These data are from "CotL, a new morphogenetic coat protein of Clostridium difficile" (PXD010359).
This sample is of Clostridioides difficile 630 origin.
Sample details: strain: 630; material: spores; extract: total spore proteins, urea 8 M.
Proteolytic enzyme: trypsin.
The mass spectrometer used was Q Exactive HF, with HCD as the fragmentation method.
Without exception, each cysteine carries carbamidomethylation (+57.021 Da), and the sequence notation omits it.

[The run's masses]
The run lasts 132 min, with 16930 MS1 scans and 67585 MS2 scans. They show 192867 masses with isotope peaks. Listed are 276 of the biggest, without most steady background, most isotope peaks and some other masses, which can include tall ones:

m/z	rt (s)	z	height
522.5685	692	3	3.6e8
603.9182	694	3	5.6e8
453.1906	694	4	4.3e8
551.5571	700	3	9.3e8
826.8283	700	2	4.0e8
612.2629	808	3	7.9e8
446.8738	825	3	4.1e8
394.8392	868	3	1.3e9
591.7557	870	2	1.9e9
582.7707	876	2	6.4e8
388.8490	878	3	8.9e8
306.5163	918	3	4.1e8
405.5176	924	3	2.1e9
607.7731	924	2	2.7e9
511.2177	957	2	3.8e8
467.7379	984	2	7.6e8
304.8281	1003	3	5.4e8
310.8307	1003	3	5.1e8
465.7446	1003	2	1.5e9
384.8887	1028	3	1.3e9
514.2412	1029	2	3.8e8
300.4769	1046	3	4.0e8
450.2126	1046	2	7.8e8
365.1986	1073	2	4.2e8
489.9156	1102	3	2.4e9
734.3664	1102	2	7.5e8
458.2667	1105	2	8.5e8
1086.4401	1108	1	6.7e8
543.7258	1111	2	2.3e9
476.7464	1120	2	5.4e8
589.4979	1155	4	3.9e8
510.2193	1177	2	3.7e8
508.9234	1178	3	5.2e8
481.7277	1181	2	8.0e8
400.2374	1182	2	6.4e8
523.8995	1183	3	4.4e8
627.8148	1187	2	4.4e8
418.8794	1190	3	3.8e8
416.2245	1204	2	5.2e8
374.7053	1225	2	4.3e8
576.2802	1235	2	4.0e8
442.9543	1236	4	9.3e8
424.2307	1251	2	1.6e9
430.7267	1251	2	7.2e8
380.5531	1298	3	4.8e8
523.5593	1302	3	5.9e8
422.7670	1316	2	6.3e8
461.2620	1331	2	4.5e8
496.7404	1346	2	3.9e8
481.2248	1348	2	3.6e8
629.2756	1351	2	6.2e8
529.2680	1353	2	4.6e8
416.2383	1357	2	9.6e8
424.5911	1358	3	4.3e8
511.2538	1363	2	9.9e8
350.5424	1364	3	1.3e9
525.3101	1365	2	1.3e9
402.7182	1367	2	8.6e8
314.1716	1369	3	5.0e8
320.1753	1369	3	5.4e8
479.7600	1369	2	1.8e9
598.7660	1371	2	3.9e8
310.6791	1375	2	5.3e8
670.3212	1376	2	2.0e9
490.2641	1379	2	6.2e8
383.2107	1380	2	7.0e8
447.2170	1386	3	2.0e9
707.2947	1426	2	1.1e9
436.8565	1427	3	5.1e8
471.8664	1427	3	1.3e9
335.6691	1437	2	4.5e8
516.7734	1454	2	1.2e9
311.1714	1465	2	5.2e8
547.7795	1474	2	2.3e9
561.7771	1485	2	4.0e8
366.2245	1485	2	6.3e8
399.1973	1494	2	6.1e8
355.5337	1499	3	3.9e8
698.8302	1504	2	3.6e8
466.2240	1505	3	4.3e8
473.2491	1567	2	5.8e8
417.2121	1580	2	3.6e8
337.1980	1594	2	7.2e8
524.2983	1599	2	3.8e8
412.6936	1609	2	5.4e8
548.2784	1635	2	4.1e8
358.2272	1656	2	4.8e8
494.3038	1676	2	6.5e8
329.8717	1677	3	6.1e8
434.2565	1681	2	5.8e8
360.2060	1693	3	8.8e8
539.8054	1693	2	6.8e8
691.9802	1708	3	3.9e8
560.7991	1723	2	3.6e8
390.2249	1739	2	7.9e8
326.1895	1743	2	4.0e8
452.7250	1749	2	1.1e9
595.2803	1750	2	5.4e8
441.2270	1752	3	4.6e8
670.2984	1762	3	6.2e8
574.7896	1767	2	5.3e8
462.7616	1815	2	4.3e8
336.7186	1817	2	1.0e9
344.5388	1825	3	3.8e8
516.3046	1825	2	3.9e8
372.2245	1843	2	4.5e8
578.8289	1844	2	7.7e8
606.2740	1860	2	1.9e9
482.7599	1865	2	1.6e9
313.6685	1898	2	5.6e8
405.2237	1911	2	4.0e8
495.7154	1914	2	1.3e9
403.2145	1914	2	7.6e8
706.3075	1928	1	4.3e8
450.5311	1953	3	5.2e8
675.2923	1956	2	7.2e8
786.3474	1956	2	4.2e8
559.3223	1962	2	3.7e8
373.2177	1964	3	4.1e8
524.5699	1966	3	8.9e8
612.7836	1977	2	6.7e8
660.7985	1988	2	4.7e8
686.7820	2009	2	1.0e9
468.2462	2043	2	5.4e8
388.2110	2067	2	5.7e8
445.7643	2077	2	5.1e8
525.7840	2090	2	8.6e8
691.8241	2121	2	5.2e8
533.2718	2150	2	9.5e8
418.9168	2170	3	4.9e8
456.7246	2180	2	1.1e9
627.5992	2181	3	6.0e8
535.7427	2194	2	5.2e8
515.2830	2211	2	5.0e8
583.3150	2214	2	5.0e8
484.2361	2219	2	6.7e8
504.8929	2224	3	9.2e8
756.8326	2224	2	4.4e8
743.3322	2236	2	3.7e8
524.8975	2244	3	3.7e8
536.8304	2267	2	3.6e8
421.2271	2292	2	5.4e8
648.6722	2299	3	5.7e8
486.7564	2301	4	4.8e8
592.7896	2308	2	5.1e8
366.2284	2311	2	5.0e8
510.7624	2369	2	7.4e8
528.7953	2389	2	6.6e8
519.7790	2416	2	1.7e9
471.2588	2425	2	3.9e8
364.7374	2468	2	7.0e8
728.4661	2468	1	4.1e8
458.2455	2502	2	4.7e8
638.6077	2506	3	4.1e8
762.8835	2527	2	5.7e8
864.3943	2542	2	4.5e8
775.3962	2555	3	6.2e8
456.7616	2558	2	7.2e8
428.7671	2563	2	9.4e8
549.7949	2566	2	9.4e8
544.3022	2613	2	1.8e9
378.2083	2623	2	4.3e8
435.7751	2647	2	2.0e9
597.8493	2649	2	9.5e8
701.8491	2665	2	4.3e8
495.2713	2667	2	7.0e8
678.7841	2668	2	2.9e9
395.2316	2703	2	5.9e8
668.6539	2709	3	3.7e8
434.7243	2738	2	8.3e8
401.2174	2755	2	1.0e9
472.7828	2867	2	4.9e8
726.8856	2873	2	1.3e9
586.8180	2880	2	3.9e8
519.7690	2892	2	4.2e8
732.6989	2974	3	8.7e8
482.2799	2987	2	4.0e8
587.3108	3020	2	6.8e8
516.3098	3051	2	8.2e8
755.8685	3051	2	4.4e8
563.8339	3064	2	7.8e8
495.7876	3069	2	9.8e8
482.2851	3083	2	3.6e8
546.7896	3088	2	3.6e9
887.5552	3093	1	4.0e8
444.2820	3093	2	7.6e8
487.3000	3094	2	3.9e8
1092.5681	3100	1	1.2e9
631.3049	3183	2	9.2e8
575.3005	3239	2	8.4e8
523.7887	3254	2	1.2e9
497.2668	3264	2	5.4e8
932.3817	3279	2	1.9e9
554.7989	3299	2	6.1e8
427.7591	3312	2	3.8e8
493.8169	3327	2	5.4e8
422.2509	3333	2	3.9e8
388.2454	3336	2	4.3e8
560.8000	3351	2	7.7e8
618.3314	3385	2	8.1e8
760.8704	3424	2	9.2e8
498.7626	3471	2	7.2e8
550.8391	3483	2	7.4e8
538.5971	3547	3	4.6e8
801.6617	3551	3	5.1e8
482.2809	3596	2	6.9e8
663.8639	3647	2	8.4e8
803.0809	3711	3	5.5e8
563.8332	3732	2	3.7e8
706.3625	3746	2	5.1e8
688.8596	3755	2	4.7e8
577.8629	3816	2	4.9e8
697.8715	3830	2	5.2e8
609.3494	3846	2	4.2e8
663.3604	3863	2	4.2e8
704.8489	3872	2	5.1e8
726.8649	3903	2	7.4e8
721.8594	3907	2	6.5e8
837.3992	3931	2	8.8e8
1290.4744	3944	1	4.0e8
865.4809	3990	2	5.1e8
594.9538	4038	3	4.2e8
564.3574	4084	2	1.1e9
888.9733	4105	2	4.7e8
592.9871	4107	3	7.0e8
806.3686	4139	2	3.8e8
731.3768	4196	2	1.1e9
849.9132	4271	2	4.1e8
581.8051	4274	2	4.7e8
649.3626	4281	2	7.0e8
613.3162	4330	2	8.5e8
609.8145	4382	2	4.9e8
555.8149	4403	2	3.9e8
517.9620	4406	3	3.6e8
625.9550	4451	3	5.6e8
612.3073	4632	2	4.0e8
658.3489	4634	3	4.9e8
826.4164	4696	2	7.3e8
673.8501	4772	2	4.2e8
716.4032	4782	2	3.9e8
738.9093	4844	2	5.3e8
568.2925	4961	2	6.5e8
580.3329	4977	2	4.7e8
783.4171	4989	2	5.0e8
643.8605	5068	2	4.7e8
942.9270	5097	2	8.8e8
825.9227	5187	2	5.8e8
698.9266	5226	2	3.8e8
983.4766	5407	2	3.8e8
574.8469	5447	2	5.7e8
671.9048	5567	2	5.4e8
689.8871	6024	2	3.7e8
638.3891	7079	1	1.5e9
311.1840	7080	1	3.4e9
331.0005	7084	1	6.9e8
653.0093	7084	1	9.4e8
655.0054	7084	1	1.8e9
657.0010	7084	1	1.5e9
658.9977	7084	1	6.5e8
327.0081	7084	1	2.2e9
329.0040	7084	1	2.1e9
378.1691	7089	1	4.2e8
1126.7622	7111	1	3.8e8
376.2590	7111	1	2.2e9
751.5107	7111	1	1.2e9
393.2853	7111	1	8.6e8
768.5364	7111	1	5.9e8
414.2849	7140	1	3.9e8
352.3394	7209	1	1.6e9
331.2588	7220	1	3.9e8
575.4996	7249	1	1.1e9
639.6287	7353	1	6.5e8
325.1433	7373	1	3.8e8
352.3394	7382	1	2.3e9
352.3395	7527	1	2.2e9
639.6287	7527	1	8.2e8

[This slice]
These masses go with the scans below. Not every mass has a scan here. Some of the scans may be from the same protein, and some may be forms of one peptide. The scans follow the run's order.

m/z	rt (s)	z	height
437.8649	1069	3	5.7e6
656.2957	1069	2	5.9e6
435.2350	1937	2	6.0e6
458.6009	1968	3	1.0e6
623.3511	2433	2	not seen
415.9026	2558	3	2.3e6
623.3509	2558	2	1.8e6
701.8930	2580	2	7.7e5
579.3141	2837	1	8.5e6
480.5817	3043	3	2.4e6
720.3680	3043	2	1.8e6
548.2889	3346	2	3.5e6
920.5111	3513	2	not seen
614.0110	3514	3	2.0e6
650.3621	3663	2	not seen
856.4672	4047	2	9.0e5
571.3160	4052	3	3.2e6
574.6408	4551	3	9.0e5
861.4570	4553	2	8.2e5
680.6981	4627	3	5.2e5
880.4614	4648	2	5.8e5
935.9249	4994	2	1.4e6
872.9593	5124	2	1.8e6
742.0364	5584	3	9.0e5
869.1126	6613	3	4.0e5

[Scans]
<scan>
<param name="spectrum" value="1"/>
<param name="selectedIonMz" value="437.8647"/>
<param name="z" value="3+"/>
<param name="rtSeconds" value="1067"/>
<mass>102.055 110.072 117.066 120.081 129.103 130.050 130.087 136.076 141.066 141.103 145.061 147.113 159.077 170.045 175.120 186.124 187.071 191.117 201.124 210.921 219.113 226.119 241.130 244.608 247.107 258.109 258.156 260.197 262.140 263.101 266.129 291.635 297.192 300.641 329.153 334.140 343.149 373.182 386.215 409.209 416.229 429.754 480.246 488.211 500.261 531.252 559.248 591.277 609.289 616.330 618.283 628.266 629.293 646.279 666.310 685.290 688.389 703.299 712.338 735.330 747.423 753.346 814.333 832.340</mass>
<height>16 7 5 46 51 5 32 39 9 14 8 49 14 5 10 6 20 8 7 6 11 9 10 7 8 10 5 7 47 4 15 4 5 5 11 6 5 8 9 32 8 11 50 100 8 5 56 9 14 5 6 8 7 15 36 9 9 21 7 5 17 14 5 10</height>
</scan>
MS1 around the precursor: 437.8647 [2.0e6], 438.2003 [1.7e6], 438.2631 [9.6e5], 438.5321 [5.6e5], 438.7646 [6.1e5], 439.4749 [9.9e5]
Candidate sequences:
1) TRDDASGEAFDK - 99%
Explained peaks: 488.211 is b4, 559.248 is b5, 129.103 is y1-H2O, 480.246 is y4, 147.113 is y1, 262.140 is y2, 120.081 is F immonium, 666.310 is y6, 130.087 is y1-NH3, 409.209 is y3, 703.299 is b7, 187.071 is int. DA, 102.055 is E immonium, 646.279 is b6, 753.346 is y7, 609.289 is y5, 159.077 is int. AS, 219.113 is int. AF, 258.109 is int. GEA, 241.130 is b2-NH3, 832.340 is b8, 141.066 is int. AS-H2O, 591.277 is y5-H2O, 685.290 is b7-H2O, 191.117 is int. AF-CO, 373.182 is b3, 628.266 is b6-H2O, 145.061 is int. SG, 244.608 is b4++, 334.140 is int. AFD, 618.283 is a6, 735.330 is y7-H2O, 814.333 is b8-H2O, 258.156 is b2, 531.252 is a5, 343.149 is b7-H2O++, 117.066 is int. SG-CO, 263.101 is int. FD

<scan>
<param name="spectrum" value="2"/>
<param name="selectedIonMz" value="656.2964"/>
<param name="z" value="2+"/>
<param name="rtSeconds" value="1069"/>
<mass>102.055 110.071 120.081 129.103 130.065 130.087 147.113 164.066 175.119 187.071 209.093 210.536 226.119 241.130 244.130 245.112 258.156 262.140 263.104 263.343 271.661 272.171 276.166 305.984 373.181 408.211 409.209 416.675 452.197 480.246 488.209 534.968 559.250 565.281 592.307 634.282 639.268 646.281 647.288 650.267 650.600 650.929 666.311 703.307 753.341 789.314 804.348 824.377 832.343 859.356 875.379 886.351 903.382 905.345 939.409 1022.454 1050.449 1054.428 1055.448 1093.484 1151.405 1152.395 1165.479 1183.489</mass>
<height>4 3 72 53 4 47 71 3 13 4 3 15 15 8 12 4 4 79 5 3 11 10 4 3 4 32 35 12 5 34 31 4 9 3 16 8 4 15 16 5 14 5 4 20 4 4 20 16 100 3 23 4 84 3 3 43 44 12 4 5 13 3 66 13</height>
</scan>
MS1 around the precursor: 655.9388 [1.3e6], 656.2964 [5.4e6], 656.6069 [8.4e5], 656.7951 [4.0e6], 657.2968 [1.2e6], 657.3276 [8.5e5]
Same neutral mass as scan 1, in a different charge state and at about the same time. Recurring here: scan 1's b7, b8, y1, y2, y3, y4, y6 and y7.
Candidate sequences:
1) TRDDASGEAFDK - 99%
Explained peaks: 832.343 is b8, 903.382 is b9, 262.140 is y2, 120.081 is F immonium, 147.113 is y1, 1165.479 is b11, 129.103 is y1-H2O, 130.087 is y1-NH3, 1050.449 is b10, 1022.454 is a10, 409.209 is y3, 480.246 is y4, 488.209 is b4, 804.348 is a8, 703.307 is b7, 824.377 is y8, 647.288 is parent-H2O++, 646.281 is b6, 244.130 is y2-H2O, 416.675 is b8++, 1054.428 is y10, 559.250 is b5, 241.130 is b2-NH3, 452.197 is b9++, 263.104 is int. FD, 373.181 is b3, 187.071 is int. DA, 245.112 is y2-NH3, 102.055 is E immonium, 258.156 is b2, 753.341 is y7, 666.311 is y6, 886.351 is b9-NH3, 939.409 is y9

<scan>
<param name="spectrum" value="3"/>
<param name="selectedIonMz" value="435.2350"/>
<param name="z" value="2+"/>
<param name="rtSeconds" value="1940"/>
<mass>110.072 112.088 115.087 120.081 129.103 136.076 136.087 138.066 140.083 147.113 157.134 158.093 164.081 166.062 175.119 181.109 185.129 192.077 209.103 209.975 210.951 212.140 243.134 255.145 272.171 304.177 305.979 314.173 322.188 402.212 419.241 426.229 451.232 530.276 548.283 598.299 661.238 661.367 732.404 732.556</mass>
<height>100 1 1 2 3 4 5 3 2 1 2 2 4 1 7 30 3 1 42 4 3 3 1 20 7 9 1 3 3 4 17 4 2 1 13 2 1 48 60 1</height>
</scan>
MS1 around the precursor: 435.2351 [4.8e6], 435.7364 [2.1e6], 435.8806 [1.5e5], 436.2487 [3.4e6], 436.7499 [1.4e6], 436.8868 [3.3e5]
Candidate sequences:
1) HAIEFPR - 99%
Explained peaks: 110.072 is H immonium, 732.404 is y6, 661.367 is y5, 209.103 is b2, 181.109 is a2, 255.145 is y2-NH3, 419.241 is y3, 548.283 is y4, 304.177 is b3-H2O, 272.171 is y2, 175.119 is y1, 402.212 is y3-NH3, 426.229 is parent-H2O++, 314.173 is int. AIE, 322.188 is b3, 185.129 is int. AI, 158.093 is y1-NH3, 451.232 is b4, 120.081 is F immonium, 157.134 is int. AI-CO, 598.299 is b5, 243.134 is int. IE, 112.088 is R-NH3 immonium, 530.276 is y4-H2O

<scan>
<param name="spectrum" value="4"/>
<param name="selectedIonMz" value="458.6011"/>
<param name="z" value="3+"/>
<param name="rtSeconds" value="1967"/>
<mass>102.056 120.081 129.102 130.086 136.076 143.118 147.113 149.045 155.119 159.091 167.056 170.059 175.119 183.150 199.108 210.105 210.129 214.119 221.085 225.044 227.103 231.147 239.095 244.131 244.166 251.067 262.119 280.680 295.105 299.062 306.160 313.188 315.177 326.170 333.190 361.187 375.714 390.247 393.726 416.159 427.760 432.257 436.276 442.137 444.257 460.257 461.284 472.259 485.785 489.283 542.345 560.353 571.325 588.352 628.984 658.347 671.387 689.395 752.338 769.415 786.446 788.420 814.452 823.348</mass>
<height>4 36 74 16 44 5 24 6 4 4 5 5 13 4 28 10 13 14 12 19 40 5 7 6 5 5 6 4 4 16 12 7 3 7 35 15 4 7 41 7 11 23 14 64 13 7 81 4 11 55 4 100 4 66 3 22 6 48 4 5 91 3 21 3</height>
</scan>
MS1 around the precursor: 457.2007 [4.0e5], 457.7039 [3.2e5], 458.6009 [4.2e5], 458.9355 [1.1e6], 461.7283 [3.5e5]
Candidate sequences:
1) KFGGVVPEVASRK - 99%
Explained peaks: 560.353 is y5, 786.446 is y7, 461.284 is y4, 129.102 is y1-H2O, 588.352 is b6, 489.283 is b5, 689.395 is y6, 393.726 is y7++, 227.103 is int. PE, 120.081 is F immonium, 333.190 is b3, 199.108 is int. PE-CO, 147.113 is y1, 814.452 is b8, 130.086 is y1-NH3, 361.187 is int. FGGV, 214.119 is int. GGV, 444.257 is y4-NH3, 390.247 is y3, 313.188 is int. GGVV, 326.170 is int. VPE, 262.119 is int. FGG, 671.387 is y6-H2O, 769.415 is y7-NH3, 231.147 is y4++, 472.259 is b5-NH3, 102.056 is E immonium, 280.680 is y5++, 571.325 is b6-NH3, 542.345 is y5-H2O, 315.177 is int. ASR

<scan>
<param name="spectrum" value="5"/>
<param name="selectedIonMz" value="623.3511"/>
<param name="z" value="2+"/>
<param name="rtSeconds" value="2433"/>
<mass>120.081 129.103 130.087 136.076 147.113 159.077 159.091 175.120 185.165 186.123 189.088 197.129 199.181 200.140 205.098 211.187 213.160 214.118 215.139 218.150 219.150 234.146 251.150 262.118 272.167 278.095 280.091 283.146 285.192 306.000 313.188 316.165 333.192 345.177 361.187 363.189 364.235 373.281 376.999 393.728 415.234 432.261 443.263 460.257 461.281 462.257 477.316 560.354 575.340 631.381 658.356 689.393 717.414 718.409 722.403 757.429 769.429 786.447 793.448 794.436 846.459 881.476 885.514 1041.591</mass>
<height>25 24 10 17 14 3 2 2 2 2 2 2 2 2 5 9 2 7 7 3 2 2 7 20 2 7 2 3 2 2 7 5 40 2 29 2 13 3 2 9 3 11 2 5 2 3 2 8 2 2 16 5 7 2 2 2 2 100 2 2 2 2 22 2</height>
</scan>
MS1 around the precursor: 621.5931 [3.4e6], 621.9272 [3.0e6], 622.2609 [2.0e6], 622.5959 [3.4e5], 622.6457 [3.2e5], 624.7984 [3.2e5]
Against scan 4, the neutral mass is about 128.09 Da lighter. Recurring here: scan 4's y1, y4, y5, y6, y7 and y7++. Moved by the same mass: that scan's b3 to 205.098 (b2 here), b5 to 361.187 (b4 here), b6 to 460.257 (b5 here).
Candidate sequences:
1) FGGVVPEVASRK - 99%
Explained peaks: 786.447 is y7, 333.192 is a4, 361.187 is b4, 120.081 is F immonium, 129.103 is y1-H2O, 885.514 is y8, 262.118 is b3, 147.113 is y1, 432.261 is a5, 130.087 is y1-NH3, 393.728 is y7++, 560.354 is y5, 214.118 is int. GGV, 313.188 is int. GGVV, 205.098 is b2, 460.257 is b5, 689.393 is y6, 159.077 is int. AS, 197.129 is int. VP, 443.263 is y8++, 461.281 is y4, 769.429 is y7-NH3, 1041.591 is y10

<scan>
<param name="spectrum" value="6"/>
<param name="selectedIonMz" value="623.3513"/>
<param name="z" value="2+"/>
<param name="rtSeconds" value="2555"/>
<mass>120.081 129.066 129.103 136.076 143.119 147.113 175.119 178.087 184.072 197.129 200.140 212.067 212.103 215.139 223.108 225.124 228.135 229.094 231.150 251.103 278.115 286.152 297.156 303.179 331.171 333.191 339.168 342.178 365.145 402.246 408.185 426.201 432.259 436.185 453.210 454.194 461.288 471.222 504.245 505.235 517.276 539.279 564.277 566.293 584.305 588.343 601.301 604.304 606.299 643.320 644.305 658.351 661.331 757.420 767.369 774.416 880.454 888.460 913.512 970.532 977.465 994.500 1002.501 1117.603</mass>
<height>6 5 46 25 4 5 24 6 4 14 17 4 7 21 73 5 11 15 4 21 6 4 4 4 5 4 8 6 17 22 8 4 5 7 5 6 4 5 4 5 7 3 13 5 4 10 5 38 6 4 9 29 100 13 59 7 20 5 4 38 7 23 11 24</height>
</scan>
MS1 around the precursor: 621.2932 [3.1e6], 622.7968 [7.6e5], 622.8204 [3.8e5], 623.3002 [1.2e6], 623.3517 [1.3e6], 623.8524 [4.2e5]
Relative to scan 4, this peptide measures about 128.09 Da lighter. The peaks in common include scan 4's b3 and b6. Shifted by that mass: scan 4's y5 to 432.259 (y4 here), y7 to 658.351 (y6 here).
Candidate sequences:
1) KFGGVVPEVASR - 99%
Explained peaks: 970.532 is y10, 658.351 is y6, 175.119 is y1, 1117.603 is y11, 757.420 is y7, 588.343 is b6, 120.081 is F immonium, 432.259 is y4, 913.512 is b9, 333.191 is b3
Probably mixed in: EINNLPPYER/2 at m/z 622.82, with 471.222 is b4, 564.277 is y4, 584.305 is b5, 661.331 is y5, 774.416 is y6, 888.460 is y7, 1002.501 is y8

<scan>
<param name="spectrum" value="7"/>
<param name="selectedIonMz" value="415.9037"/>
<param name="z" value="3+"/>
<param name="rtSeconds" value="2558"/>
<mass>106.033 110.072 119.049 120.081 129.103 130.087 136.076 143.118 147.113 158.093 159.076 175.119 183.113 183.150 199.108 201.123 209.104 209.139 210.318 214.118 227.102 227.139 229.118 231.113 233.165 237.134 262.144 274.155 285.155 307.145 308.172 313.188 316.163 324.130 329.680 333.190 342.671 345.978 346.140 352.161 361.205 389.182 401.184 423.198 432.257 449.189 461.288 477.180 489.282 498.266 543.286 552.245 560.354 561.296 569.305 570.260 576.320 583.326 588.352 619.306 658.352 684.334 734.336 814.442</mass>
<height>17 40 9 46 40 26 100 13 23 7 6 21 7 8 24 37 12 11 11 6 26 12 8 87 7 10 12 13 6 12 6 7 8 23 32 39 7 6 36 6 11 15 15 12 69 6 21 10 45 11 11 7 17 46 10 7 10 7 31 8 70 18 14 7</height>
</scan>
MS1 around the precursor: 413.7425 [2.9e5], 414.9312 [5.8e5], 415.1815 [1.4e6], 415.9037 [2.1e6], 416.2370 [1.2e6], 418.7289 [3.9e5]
Same neutral mass as scan 6, in a different charge state and at about the same time. Recurring here: scan 6's b3, b6, y1, y4 and y6.
Candidate sequences:
1) KFGGVVPEVASR - 99%
Explained peaks: 658.352 is y6, 432.257 is y4, 561.296 is y5, 120.081 is F immonium, 489.282 is b5, 333.190 is b3, 329.680 is y6++, 588.352 is b6, 175.119 is y1, 461.288 is a5, 560.354 is a6, 543.286 is y5-H2O, 316.163 is b3-NH3, 158.093 is y1-NH3, 313.188 is int. GGVV, 814.442 is b8, 214.118 is int. GGV

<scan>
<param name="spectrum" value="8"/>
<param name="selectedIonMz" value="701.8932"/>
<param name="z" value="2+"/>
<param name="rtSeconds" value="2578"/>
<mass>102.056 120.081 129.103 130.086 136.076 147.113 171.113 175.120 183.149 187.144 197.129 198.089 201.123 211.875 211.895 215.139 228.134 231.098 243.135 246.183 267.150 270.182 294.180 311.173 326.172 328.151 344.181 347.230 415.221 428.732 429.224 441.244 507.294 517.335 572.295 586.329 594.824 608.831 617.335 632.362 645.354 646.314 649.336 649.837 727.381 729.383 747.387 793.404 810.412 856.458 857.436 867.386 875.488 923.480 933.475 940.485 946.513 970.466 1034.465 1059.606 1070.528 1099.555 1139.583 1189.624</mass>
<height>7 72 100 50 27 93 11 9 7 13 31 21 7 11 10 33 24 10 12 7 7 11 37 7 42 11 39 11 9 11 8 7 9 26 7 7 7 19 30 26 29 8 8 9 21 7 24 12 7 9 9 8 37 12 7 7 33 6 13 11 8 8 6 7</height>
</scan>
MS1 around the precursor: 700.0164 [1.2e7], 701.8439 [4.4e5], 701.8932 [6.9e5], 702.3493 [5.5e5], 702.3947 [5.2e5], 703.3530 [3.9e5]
Candidate sequences:
1) ITELAKDN(deam)GITVK - 99%
Explained peaks: 129.103 is y1-H2O, 147.113 is y1, 130.086 is y1-NH3, 326.172 is b3-H2O, 344.181 is b3, 875.488 is y8, 215.139 is b2, 946.513 is y9, 197.129 is b2-H2O, 645.354 is y12++, 632.362 is y6, 517.335 is y5, 747.387 is y7, 187.144 is a2, 243.135 is int. EL, 1059.606 is y10, 347.230 is y3, 171.113 is int. GI, 231.098 is int. TE, 415.221 is int. TELA, 201.123 is int. TV, 102.056 is E immonium, 246.183 is y2, 594.824 is y11++, 729.383 is y7-H2O, 1139.583 is b11-H2O

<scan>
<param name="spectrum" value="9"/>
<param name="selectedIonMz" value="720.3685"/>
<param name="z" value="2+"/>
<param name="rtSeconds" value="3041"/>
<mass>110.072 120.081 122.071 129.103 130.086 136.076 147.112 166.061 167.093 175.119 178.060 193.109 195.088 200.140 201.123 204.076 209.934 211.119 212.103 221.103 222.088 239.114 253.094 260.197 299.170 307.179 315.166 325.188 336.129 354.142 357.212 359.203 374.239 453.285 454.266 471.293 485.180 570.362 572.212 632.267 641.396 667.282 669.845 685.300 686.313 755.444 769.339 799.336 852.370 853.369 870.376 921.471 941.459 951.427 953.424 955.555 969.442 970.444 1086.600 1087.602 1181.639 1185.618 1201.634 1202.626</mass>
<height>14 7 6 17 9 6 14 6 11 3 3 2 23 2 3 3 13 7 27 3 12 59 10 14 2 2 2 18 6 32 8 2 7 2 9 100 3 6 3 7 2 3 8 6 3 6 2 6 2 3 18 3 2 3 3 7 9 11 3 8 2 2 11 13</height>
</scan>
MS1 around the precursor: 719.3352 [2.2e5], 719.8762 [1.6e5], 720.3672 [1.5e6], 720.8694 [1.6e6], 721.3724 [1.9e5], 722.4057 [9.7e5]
Candidate sequences:
1) THDMSLNAVPNLK - 99%
Explained peaks: 471.293 is y4, 239.114 is b2, 354.142 is b3, 212.103 is int. PN, 870.376 is b8, 325.188 is int. PNL, 129.103 is y1-H2O, 110.072 is H immonium, 260.197 is y2, 147.112 is y1, 1201.634 is y11, 970.444 is b9 isotope, 253.094 is int. HD, 454.266 is y4-NH3, 969.442 is b9, 130.086 is y1-NH3, 357.212 is y3-NH3, 669.845 is y12++, 374.239 is y3, 955.555 is y9, 211.119 is a2, 755.444 is y7, 685.300 is b6, 799.336 is b7, 570.362 is y5, 336.129 is b3-H2O, 221.103 is b2-H2O, 485.180 is b4, 951.427 is b9-H2O, 572.212 is b5, 201.123 is int. SL, 1086.600 is y10, 667.282 is b6-H2O, 299.170 is int. LNA, 641.396 is y6, 453.285 is y4-H2O, 852.370 is b8-H2O, 315.166 is int. SLN

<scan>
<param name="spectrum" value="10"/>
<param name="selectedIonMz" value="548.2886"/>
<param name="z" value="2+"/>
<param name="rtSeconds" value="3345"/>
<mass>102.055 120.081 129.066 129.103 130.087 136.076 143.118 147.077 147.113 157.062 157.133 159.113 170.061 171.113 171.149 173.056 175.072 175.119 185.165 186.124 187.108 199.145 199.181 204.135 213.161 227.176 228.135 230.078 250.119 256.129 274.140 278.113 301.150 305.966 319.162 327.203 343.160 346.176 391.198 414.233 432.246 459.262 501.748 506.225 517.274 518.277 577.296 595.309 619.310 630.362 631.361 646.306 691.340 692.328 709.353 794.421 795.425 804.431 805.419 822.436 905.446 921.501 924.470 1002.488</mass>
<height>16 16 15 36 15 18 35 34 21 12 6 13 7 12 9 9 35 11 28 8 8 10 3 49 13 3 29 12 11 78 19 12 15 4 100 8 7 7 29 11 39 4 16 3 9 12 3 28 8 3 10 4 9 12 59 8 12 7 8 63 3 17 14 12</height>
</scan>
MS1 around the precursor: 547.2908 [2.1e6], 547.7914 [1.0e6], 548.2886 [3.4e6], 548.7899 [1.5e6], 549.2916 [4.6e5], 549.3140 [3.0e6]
Candidate sequences:
1) SSVLNYLN(deam)GK - 99%
Explained peaks: 319.162 is y3, 256.129 is b3-H2O, 822.436 is y7, 709.353 is y6, 204.135 is y2, 432.246 is y4, 129.103 is y1-H2O, 175.072 is b2, 147.077 is a2, 391.198 is int. LNY, 228.135 is int. LN, 595.309 is y5, 185.165 is int. VL-CO, 147.113 is y1, 274.140 is b3, 136.076 is Y immonium, 921.501 is y8, 301.150 is y3-H2O, 130.087 is y1-NH3, 213.161 is int. VL, 278.113 is int. NY, 692.328 is y6-NH3, 157.062 is b2-H2O, 414.233 is y4-H2O, 250.119 is int. NY-CO, 173.056 is int. N(deam)G, 187.108 is y2-NH3, 327.203 is int. VLN, 186.124 is y2-H2O, 506.225 is int. NYLN(deam)

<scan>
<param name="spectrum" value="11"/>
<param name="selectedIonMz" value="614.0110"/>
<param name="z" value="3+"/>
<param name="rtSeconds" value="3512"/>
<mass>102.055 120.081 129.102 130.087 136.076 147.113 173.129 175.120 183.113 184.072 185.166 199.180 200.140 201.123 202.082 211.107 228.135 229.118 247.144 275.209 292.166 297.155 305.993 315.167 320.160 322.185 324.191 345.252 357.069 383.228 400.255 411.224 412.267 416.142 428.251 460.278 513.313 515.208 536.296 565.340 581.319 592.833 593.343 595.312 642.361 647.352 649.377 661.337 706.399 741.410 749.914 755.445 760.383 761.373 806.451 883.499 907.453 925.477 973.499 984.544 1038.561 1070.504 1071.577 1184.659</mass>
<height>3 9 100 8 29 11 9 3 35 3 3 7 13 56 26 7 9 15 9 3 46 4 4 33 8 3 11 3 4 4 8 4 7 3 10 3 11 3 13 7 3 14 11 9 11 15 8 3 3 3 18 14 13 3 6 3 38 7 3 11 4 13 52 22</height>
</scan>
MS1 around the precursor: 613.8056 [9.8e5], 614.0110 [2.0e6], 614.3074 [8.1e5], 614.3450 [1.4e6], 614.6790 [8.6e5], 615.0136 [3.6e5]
Candidate sequences:
1) EVLSNIISTQIETHKK - 99%
Explained peaks: 129.102 is y1-H2O, 201.123 is a2, 1071.577 is y9, 315.167 is int. LSN, 1184.659 is y10, 749.914 is y13++, 229.118 is b2, 592.833 is y10++, 755.445 is y6, 536.296 is y9++, 147.113 is y1, 984.544 is y8, 513.313 is y4, 642.361 is y5, 324.191 is b3-H2O, 428.251 is int. LSNI, 130.087 is y1-NH3, 649.377 is y11++, 211.107 is b2-H2O, 412.267 is y3, 806.451 is y14++, 297.155 is int. LSN-H2O, 411.224 is b4-H2O, 102.055 is a1, 706.399 is y12++, 883.499 is y7, 275.209 is y2

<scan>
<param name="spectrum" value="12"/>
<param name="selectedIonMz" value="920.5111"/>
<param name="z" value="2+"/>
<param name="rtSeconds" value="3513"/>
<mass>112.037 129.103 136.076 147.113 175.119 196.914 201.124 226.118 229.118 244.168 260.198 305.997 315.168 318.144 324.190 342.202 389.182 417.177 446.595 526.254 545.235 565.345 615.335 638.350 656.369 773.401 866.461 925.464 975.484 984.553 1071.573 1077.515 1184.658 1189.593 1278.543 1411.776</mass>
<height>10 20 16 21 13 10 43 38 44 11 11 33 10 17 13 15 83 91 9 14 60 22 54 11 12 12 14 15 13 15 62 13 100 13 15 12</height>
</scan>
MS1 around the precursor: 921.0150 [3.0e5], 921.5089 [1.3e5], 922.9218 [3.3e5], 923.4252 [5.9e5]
The same neutral mass as scan 11, at another charge and at about the same time. Shared peaks include scan 11's b2, y1, y8, y9 and y10.
Candidate sequences:
1) EVLSNIISTQIETHKK - 90%
Explained peaks: 1184.658 is y10, 1071.573 is y9, 229.118 is b2, 201.124 is a2, 147.113 is y1, 129.103 is y1-H2O, 984.553 is y8, 342.202 is b3, 526.254 is b5-NH3, 866.461 is y7-NH3, 324.190 is b3-H2O, 656.369 is b6, 1411.776 is y12, 638.350 is b6-H2O, 315.168 is int. LSN

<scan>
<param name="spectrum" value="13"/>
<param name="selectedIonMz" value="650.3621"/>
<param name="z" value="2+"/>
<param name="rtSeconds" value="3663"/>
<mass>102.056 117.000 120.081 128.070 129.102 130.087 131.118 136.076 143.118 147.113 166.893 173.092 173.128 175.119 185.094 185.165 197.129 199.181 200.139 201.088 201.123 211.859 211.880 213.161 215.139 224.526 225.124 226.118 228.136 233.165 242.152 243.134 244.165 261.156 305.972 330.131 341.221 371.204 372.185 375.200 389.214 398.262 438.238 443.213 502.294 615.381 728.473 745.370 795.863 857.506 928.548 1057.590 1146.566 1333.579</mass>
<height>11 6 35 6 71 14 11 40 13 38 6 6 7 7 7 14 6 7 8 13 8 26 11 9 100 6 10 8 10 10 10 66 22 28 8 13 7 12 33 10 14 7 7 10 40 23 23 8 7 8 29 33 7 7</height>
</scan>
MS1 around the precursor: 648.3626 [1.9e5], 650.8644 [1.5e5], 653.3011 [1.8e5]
Candidate sequences:
1) LEEAEILLQNK - 99%
Explained peaks: 215.139 is a2, 129.102 is y1-H2O, 243.134 is b2, 502.294 is y4, 147.113 is y1, 372.185 is y3-NH3, 1057.590 is y9, 928.548 is y8, 261.156 is y2, 615.381 is y5, 728.473 is y6, 389.214 is y3, 130.087 is y1-NH3, 201.088 is int. EA, 330.131 is int. EEA, 371.204 is y3-H2O, 102.056 is E immonium, 443.213 is b4, 242.152 is int. LQ, 225.124 is b2-H2O, 857.506 is y7, 173.092 is int. EA-CO

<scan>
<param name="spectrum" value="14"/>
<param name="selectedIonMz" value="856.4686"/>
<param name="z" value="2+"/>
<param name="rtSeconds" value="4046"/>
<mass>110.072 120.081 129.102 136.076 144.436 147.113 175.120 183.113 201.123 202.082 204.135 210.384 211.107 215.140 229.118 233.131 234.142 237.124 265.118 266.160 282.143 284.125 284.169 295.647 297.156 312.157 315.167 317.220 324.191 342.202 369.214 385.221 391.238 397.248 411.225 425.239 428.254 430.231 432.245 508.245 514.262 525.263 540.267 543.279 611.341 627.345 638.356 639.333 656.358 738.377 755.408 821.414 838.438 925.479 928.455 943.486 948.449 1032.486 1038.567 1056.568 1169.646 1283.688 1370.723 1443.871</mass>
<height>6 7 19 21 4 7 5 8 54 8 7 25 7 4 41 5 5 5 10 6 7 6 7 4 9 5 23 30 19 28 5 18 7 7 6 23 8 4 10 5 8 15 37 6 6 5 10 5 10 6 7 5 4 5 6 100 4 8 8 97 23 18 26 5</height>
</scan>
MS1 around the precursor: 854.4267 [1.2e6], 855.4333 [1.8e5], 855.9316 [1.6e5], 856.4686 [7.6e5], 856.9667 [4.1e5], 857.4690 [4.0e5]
Against scan 12, this peptide measures about 128.09 Da lighter. The peaks in common include scan 12's b2, b3, b6 and y1. Shifted by that mass: that scan's y9 to 943.486 (y8 here), y10 to 1056.568 (y9 here), y12 to 1283.688 (y11 here).
Candidate sequences:
1) EVLSNIISTQIETHK - 99%
Explained peaks: 943.486 is y8, 1056.568 is y9, 201.123 is a2, 229.118 is b2, 342.202 is b3, 1370.723 is y12, 315.167 is int. LSN, 1169.646 is y10, 324.191 is b3-H2O, 129.102 is y1-H2O, 385.221 is y3, 1283.688 is y11, 525.263 is b5-H2O, 656.358 is b6, 638.356 is b6-H2O, 297.156 is int. LSN-H2O, 514.262 is y4, 1038.567 is y9-H2O, 202.082 is int. SN, 428.254 is int. LSNI, 147.113 is y1, 284.169 is y2, 755.408 is y6, 211.107 is b2-H2O, 110.072 is H immonium, 266.160 is y2-H2O, 738.377 is y6-NH3, 411.225 is b4-H2O, 543.279 is b5, 627.345 is y5, 925.479 is y8-H2O, 639.333 is b6-NH3, 838.438 is y7-H2O, 430.231 is int. ISTQ

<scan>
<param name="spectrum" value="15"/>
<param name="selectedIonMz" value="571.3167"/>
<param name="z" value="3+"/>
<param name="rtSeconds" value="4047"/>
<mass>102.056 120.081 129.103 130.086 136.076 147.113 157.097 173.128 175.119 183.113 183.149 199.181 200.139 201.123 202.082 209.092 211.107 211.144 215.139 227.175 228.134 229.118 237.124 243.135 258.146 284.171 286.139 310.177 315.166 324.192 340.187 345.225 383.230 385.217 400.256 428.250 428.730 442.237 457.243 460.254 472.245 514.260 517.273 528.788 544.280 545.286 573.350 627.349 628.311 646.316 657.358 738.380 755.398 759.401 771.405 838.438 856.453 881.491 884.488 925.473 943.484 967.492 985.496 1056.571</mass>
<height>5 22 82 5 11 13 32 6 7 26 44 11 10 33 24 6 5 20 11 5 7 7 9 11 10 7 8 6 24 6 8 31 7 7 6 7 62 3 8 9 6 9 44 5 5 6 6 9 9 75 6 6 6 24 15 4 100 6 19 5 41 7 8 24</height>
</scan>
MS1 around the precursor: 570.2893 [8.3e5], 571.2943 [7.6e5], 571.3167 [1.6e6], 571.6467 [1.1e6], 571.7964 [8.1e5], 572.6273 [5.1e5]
The same neutral mass as scan 14, at another charge and at about the same time. Recurring here: scan 14's y1, y2, y3, y4, y5, y6, y8 and y9.
Candidate sequences:
1) EVLSNIISTQIETHK - 90%
Explained peaks: 856.453 is y7, 129.103 is y1-H2O, 428.730 is y7++, 943.484 is y8, 201.123 is a2, 1056.571 is y9, 315.166 is int. LSN, 147.113 is y1, 627.349 is y5, 514.260 is y4, 385.217 is y3, 229.118 is b2, 428.250 is int. LSNI, 284.171 is y2, 324.192 is b3-H2O, 755.398 is y6, 738.380 is y6-NH3, 472.245 is y8++, 130.086 is y1-NH3, 925.473 is y8-H2O, 528.788 is y9++, 211.107 is b2-H2O, 102.056 is a1, 838.438 is y7-H2O

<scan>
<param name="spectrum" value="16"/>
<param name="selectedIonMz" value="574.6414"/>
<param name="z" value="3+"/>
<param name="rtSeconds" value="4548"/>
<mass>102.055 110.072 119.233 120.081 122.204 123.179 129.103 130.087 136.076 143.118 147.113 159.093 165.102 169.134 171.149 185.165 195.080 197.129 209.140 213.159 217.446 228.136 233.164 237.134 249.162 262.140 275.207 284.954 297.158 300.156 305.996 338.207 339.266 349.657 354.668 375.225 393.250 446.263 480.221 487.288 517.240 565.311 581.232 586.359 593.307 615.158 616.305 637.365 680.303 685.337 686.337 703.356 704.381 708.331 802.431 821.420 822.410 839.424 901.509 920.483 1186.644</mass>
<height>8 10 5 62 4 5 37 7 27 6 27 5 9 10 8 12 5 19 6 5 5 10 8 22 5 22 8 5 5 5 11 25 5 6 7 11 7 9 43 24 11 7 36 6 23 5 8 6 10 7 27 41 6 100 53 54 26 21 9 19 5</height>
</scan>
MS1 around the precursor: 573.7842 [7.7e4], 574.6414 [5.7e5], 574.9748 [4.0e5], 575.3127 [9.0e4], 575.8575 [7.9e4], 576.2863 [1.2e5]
Candidate sequences:
1) HVENIDIVVQEALDK - 99%
Explained peaks: 708.331 is b6, 821.420 is b7, 802.431 is y7, 480.221 is b4, 703.356 is y6, 129.103 is y1-H2O, 686.337 is y6-NH3, 147.113 is y1, 593.307 is b5, 237.134 is b2, 262.140 is y2, 920.483 is b8, 185.165 is int. IV-CO, 375.225 is y3, 228.136 is int. NI, 110.072 is H immonium, 901.509 is y8, 446.263 is y4, 102.055 is E immonium, 565.311 is y10++, 354.668 is b6++, 130.087 is y1-NH3, 209.140 is a2, 297.158 is b5++, 213.159 is int. IV, 300.156 is int. ALD

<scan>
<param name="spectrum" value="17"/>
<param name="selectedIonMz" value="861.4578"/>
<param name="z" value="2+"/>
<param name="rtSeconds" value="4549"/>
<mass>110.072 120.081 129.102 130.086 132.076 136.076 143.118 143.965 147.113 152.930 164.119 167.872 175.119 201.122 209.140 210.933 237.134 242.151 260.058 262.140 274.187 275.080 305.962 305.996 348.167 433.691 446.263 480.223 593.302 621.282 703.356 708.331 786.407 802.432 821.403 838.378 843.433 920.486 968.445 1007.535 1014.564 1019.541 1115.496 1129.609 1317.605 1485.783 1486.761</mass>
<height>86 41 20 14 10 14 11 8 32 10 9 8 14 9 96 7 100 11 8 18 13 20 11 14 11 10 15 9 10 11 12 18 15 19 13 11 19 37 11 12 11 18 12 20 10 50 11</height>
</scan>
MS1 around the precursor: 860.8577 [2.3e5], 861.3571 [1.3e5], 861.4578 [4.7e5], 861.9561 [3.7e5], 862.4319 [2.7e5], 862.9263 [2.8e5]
Same neutral mass as scan 16, at another charge and at about the same time. Recurring here: that scan's b6, b7, b8, y1, y2, y4, y6 and y7.
Candidate sequences:
1) HVENIDIVVQEALDK - 99%
Explained peaks: 237.134 is b2, 209.140 is a2, 110.072 is H immonium, 1485.783 is y13, 920.486 is b8, 147.113 is y1, 1129.609 is y10, 129.102 is y1-H2O, 802.432 is y7, 1019.541 is b9, 262.140 is y2, 708.331 is b6, 446.263 is y4, 130.086 is y1-NH3, 821.403 is b7, 703.356 is y6, 348.167 is b3-H2O, 593.302 is b5, 480.223 is b4

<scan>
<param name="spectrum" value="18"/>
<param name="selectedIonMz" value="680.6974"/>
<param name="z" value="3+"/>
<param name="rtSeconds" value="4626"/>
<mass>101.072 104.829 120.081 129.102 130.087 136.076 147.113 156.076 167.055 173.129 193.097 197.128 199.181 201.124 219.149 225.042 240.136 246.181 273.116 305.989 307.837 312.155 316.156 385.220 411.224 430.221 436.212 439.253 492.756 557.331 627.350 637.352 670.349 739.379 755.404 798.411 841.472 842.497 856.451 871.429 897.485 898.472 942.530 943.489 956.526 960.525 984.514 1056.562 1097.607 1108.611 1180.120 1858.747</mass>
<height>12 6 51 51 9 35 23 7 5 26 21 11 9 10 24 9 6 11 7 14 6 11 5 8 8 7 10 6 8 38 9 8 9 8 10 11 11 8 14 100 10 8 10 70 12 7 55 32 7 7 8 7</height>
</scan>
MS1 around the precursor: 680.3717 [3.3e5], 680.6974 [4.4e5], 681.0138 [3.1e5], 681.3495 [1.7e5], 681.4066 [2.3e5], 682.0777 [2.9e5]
Compared with scan 15, this peptide measures about 328.14 Da heavier. Shared peaks include that scan's y1, y3, y5, y6, y7, y8 and y9.
Candidate sequences:
1) N(deam)GREVLSNIISTQIETHK - 95%
Explained peaks: 871.429 is b8, 943.489 is y8, 984.514 is b9, 129.102 is y1-H2O, 1056.562 is y9, 173.129 is int. LS-CO, 147.113 is y1, 856.451 is y7, 101.072 is Q immonium, 755.404 is y6, 436.212 is b8++, 201.124 is int. LS, 627.350 is y5, 670.349 is b6, 130.087 is y1-NH3, 492.756 is b9++, 385.220 is y3, 739.379 is b7-H2O, 1097.607 is b10, 156.076 is b3-H2O++

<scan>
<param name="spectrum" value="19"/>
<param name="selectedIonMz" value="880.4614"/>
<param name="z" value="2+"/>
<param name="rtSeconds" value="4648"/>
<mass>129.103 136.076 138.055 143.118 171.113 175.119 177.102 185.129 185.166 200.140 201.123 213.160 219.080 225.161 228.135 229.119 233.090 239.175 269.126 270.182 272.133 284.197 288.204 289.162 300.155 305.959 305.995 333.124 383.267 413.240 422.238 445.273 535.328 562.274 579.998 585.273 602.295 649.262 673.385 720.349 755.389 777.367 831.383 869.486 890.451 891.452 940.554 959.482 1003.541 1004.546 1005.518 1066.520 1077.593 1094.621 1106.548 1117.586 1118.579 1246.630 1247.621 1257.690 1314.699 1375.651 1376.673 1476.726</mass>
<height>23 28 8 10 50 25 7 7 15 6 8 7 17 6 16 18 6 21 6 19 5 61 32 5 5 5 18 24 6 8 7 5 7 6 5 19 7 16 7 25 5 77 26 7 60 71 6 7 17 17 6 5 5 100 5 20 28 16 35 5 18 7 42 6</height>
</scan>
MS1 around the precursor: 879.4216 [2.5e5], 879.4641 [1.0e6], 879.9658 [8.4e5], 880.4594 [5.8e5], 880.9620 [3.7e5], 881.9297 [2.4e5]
Candidate sequences:
1) AM(ox)NLGYPGGPIIDNLAK - 90%
Explained peaks: 1094.621 is y11, 136.076 is Y immonium, 333.124 is b3, 129.103 is y1-H2O, 1314.699 is y13, 219.080 is b2, 649.262 is b6-NH3, 201.123 is y2-NH3, 602.295 is b6-CH4SO, 673.385 is y6, 422.238 is int. PGGPI, 535.328 is int. PGGPII, 269.126 is b3-CH4SO, 200.140 is y2-H2O, 940.554 is y9, 445.273 is y4, 1077.593 is y11-NH3, 1257.690 is y12

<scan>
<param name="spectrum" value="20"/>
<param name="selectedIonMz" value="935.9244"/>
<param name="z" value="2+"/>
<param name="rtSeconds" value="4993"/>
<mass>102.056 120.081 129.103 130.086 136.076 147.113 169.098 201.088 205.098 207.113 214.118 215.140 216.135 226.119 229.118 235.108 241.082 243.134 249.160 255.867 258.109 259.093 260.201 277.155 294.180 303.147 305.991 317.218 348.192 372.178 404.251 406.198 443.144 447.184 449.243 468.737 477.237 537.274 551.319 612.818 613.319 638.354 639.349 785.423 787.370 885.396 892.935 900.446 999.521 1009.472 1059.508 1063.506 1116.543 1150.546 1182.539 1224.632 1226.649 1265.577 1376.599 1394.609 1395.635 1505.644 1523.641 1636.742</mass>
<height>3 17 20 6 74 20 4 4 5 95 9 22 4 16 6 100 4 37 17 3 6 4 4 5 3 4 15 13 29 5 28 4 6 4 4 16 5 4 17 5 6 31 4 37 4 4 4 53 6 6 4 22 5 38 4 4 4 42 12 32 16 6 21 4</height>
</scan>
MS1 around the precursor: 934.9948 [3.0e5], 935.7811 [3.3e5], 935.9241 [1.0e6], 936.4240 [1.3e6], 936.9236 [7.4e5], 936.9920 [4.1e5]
Candidate sequences:
1) AYLEEDSYDFSFSGLK - 99%
Explained peaks: 235.108 is b2, 207.113 is a2, 136.076 is Y immonium, 900.446 is y8, 1265.577 is y11, 1150.546 is y10, 243.134 is int. LE, 785.423 is y7, 1394.609 is y12, 638.354 is y6, 348.192 is b3, 404.251 is y4, 215.140 is int. LE-CO, 1063.506 is y9, 1523.641 is y13, 147.113 is y1, 129.103 is y1-H2O, 551.319 is y5, 249.160 is int. YL-CO, 120.081 is F immonium, 317.218 is y3, 1376.599 is y12-H2O, 130.086 is y1-NH3, 1505.644 is y13-H2O, 277.155 is int. YL, 372.178 is int. LEE, 477.237 is b4, 449.243 is a4, 406.198 is int. YLE, 241.082 is int. EE-H2O, 1636.742 is y14, 259.093 is int. EE, 260.201 is y2, 102.056 is E immonium

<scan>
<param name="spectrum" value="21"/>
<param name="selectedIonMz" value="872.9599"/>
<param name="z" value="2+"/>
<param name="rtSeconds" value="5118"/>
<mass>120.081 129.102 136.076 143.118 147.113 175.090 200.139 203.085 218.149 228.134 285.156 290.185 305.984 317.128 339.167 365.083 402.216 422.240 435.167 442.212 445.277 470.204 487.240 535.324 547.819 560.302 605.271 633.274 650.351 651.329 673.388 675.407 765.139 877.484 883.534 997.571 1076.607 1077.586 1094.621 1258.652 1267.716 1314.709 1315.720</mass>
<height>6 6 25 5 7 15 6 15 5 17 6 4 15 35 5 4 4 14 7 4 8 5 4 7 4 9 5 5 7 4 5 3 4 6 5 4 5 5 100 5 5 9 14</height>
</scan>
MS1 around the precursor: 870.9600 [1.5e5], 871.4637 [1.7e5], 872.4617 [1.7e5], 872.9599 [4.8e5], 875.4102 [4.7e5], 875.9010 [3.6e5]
Candidate sequences:
1) AMNLGYPGGPIIDNLAK at M+1 - 99%
Explained peaks: 1094.621 is y11, 317.128 is b3, 136.076 is Y immonium, 228.134 is int. NL, 203.085 is b2, 175.090 is a2, 422.240 is int. PGGPI, 1315.720 is y13 isotope, 560.302 is y5, 1314.709 is y13, 445.277 is y4, 147.113 is y1, 535.324 is int. PGGPII, 200.139 is y2-H2O, 129.102 is y1-H2O, 285.156 is int. NLG, 633.274 is b6-NH3, 673.388 is y6, 1076.607 is y11-H2O, 1077.586 is y11-NH3, 470.204 is b5-NH3, 883.534 is y8, 218.149 is y2, 487.240 is b5, 997.571 is y10, 547.819 is y11++

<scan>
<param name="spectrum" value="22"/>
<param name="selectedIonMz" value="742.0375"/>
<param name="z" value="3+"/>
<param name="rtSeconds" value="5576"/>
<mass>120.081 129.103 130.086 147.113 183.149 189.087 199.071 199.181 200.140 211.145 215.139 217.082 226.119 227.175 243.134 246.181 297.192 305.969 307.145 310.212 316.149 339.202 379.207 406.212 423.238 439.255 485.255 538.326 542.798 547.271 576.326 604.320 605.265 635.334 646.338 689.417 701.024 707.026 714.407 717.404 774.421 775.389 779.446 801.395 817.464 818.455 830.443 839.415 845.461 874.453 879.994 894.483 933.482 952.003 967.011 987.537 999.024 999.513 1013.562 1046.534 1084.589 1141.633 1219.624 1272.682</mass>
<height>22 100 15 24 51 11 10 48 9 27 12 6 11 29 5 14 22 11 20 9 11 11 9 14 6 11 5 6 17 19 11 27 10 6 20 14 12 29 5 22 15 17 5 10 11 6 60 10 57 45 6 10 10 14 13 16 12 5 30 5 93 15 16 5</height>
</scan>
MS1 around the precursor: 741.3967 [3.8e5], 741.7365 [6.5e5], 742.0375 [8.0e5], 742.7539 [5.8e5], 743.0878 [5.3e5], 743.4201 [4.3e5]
Candidate sequences:
1) SDIITLAIESSCDETAASVLK at M+1 - 85%
Explained peaks: 129.103 is y1-H2O, 147.113 is y1, 547.271 is y10++, 130.086 is y1-NH3, 689.417 is y7, 215.139 is y4-NH3++, 316.149 is b3, 933.482 is y9, 818.455 is y8, 714.407 is b7

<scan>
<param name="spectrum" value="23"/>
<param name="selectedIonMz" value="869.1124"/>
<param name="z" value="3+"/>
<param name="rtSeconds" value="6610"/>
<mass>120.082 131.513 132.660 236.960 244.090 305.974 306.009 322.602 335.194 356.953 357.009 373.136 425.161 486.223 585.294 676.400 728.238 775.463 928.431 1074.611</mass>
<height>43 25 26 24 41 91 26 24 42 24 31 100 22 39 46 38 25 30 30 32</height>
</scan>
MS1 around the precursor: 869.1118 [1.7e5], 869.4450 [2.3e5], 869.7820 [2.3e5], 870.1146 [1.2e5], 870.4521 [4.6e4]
Candidate sequences:
1) NEEIVVEDVAASFQEAVVEVLSTK - 90%
Explained peaks: 373.136 is b3, 585.294 is b5, 120.082 is F immonium, 335.194 is y3, 244.090 is b2, 486.223 is b4, 676.400 is y6, 1074.611 is y10, 928.431 is b8, 775.463 is y7

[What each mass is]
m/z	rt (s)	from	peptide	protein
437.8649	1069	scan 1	TRDDASGEAFDK	tsaD
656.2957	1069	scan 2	TRDDASGEAFDK	tsaD
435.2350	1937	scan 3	HAIEFPR	tsaD
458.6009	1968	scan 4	KFGGVVPEVASRK	tsaD
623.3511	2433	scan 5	FGGVVPEVASRK	tsaD
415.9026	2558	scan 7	KFGGVVPEVASR	tsaD
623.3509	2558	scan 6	KFGGVVPEVASR	tsaD
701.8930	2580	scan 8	ITELAKDN(deam)GITVK	tsaD
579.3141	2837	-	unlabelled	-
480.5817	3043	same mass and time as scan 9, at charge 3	THDMSLNAVPNLK	tsaD
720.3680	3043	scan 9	THDMSLNAVPNLK	tsaD
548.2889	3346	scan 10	SSVLNYLN(deam)GK	tsaD
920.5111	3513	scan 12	EVLSNIISTQIETHKK	tsaD
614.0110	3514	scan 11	EVLSNIISTQIETHKK	tsaD
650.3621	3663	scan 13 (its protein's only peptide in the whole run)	LEEAEILLQNK	Transcriptional regulator, HTH-type (Q186C7) (rests on one peptide)
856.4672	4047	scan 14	EVLSNIISTQIETHK	tsaD
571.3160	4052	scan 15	EVLSNIISTQIETHK	tsaD
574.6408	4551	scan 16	HVENIDIVVQEALDK	tsaD
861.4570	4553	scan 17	HVENIDIVVQEALDK	tsaD
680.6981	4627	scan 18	N(deam)GREVLSNIISTQIETHK	tsaD
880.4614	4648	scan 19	AM(ox)NLGYPGGPIIDNLAK	tsaD
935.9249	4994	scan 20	AYLEEDSYDFSFSGLK	tsaD
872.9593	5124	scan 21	AMNLGYPGGPIIDNLAK at M+1	tsaD
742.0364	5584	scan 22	SDIITLAIESSCDETAASVLK at M+1	tsaD
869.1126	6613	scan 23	NEEIVVEDVAASFQEAVVEVLSTK	tsaD

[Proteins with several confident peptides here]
- Scans 1, 2, 3, 4, 5, 6, 7, 8, 9, 10, 11, 12, 14, 15, 16, 17, 18, 19, 20, 21, 22 and 23: 16 peptides of tRNA N6-adenosine threonylcarbamoyltransferase (tsaD, Q18CP0). These scans cover residues 2-68, 160-171, 175-191, 196-228, 232-255, 284-296 and 323-335 of its 338 residues.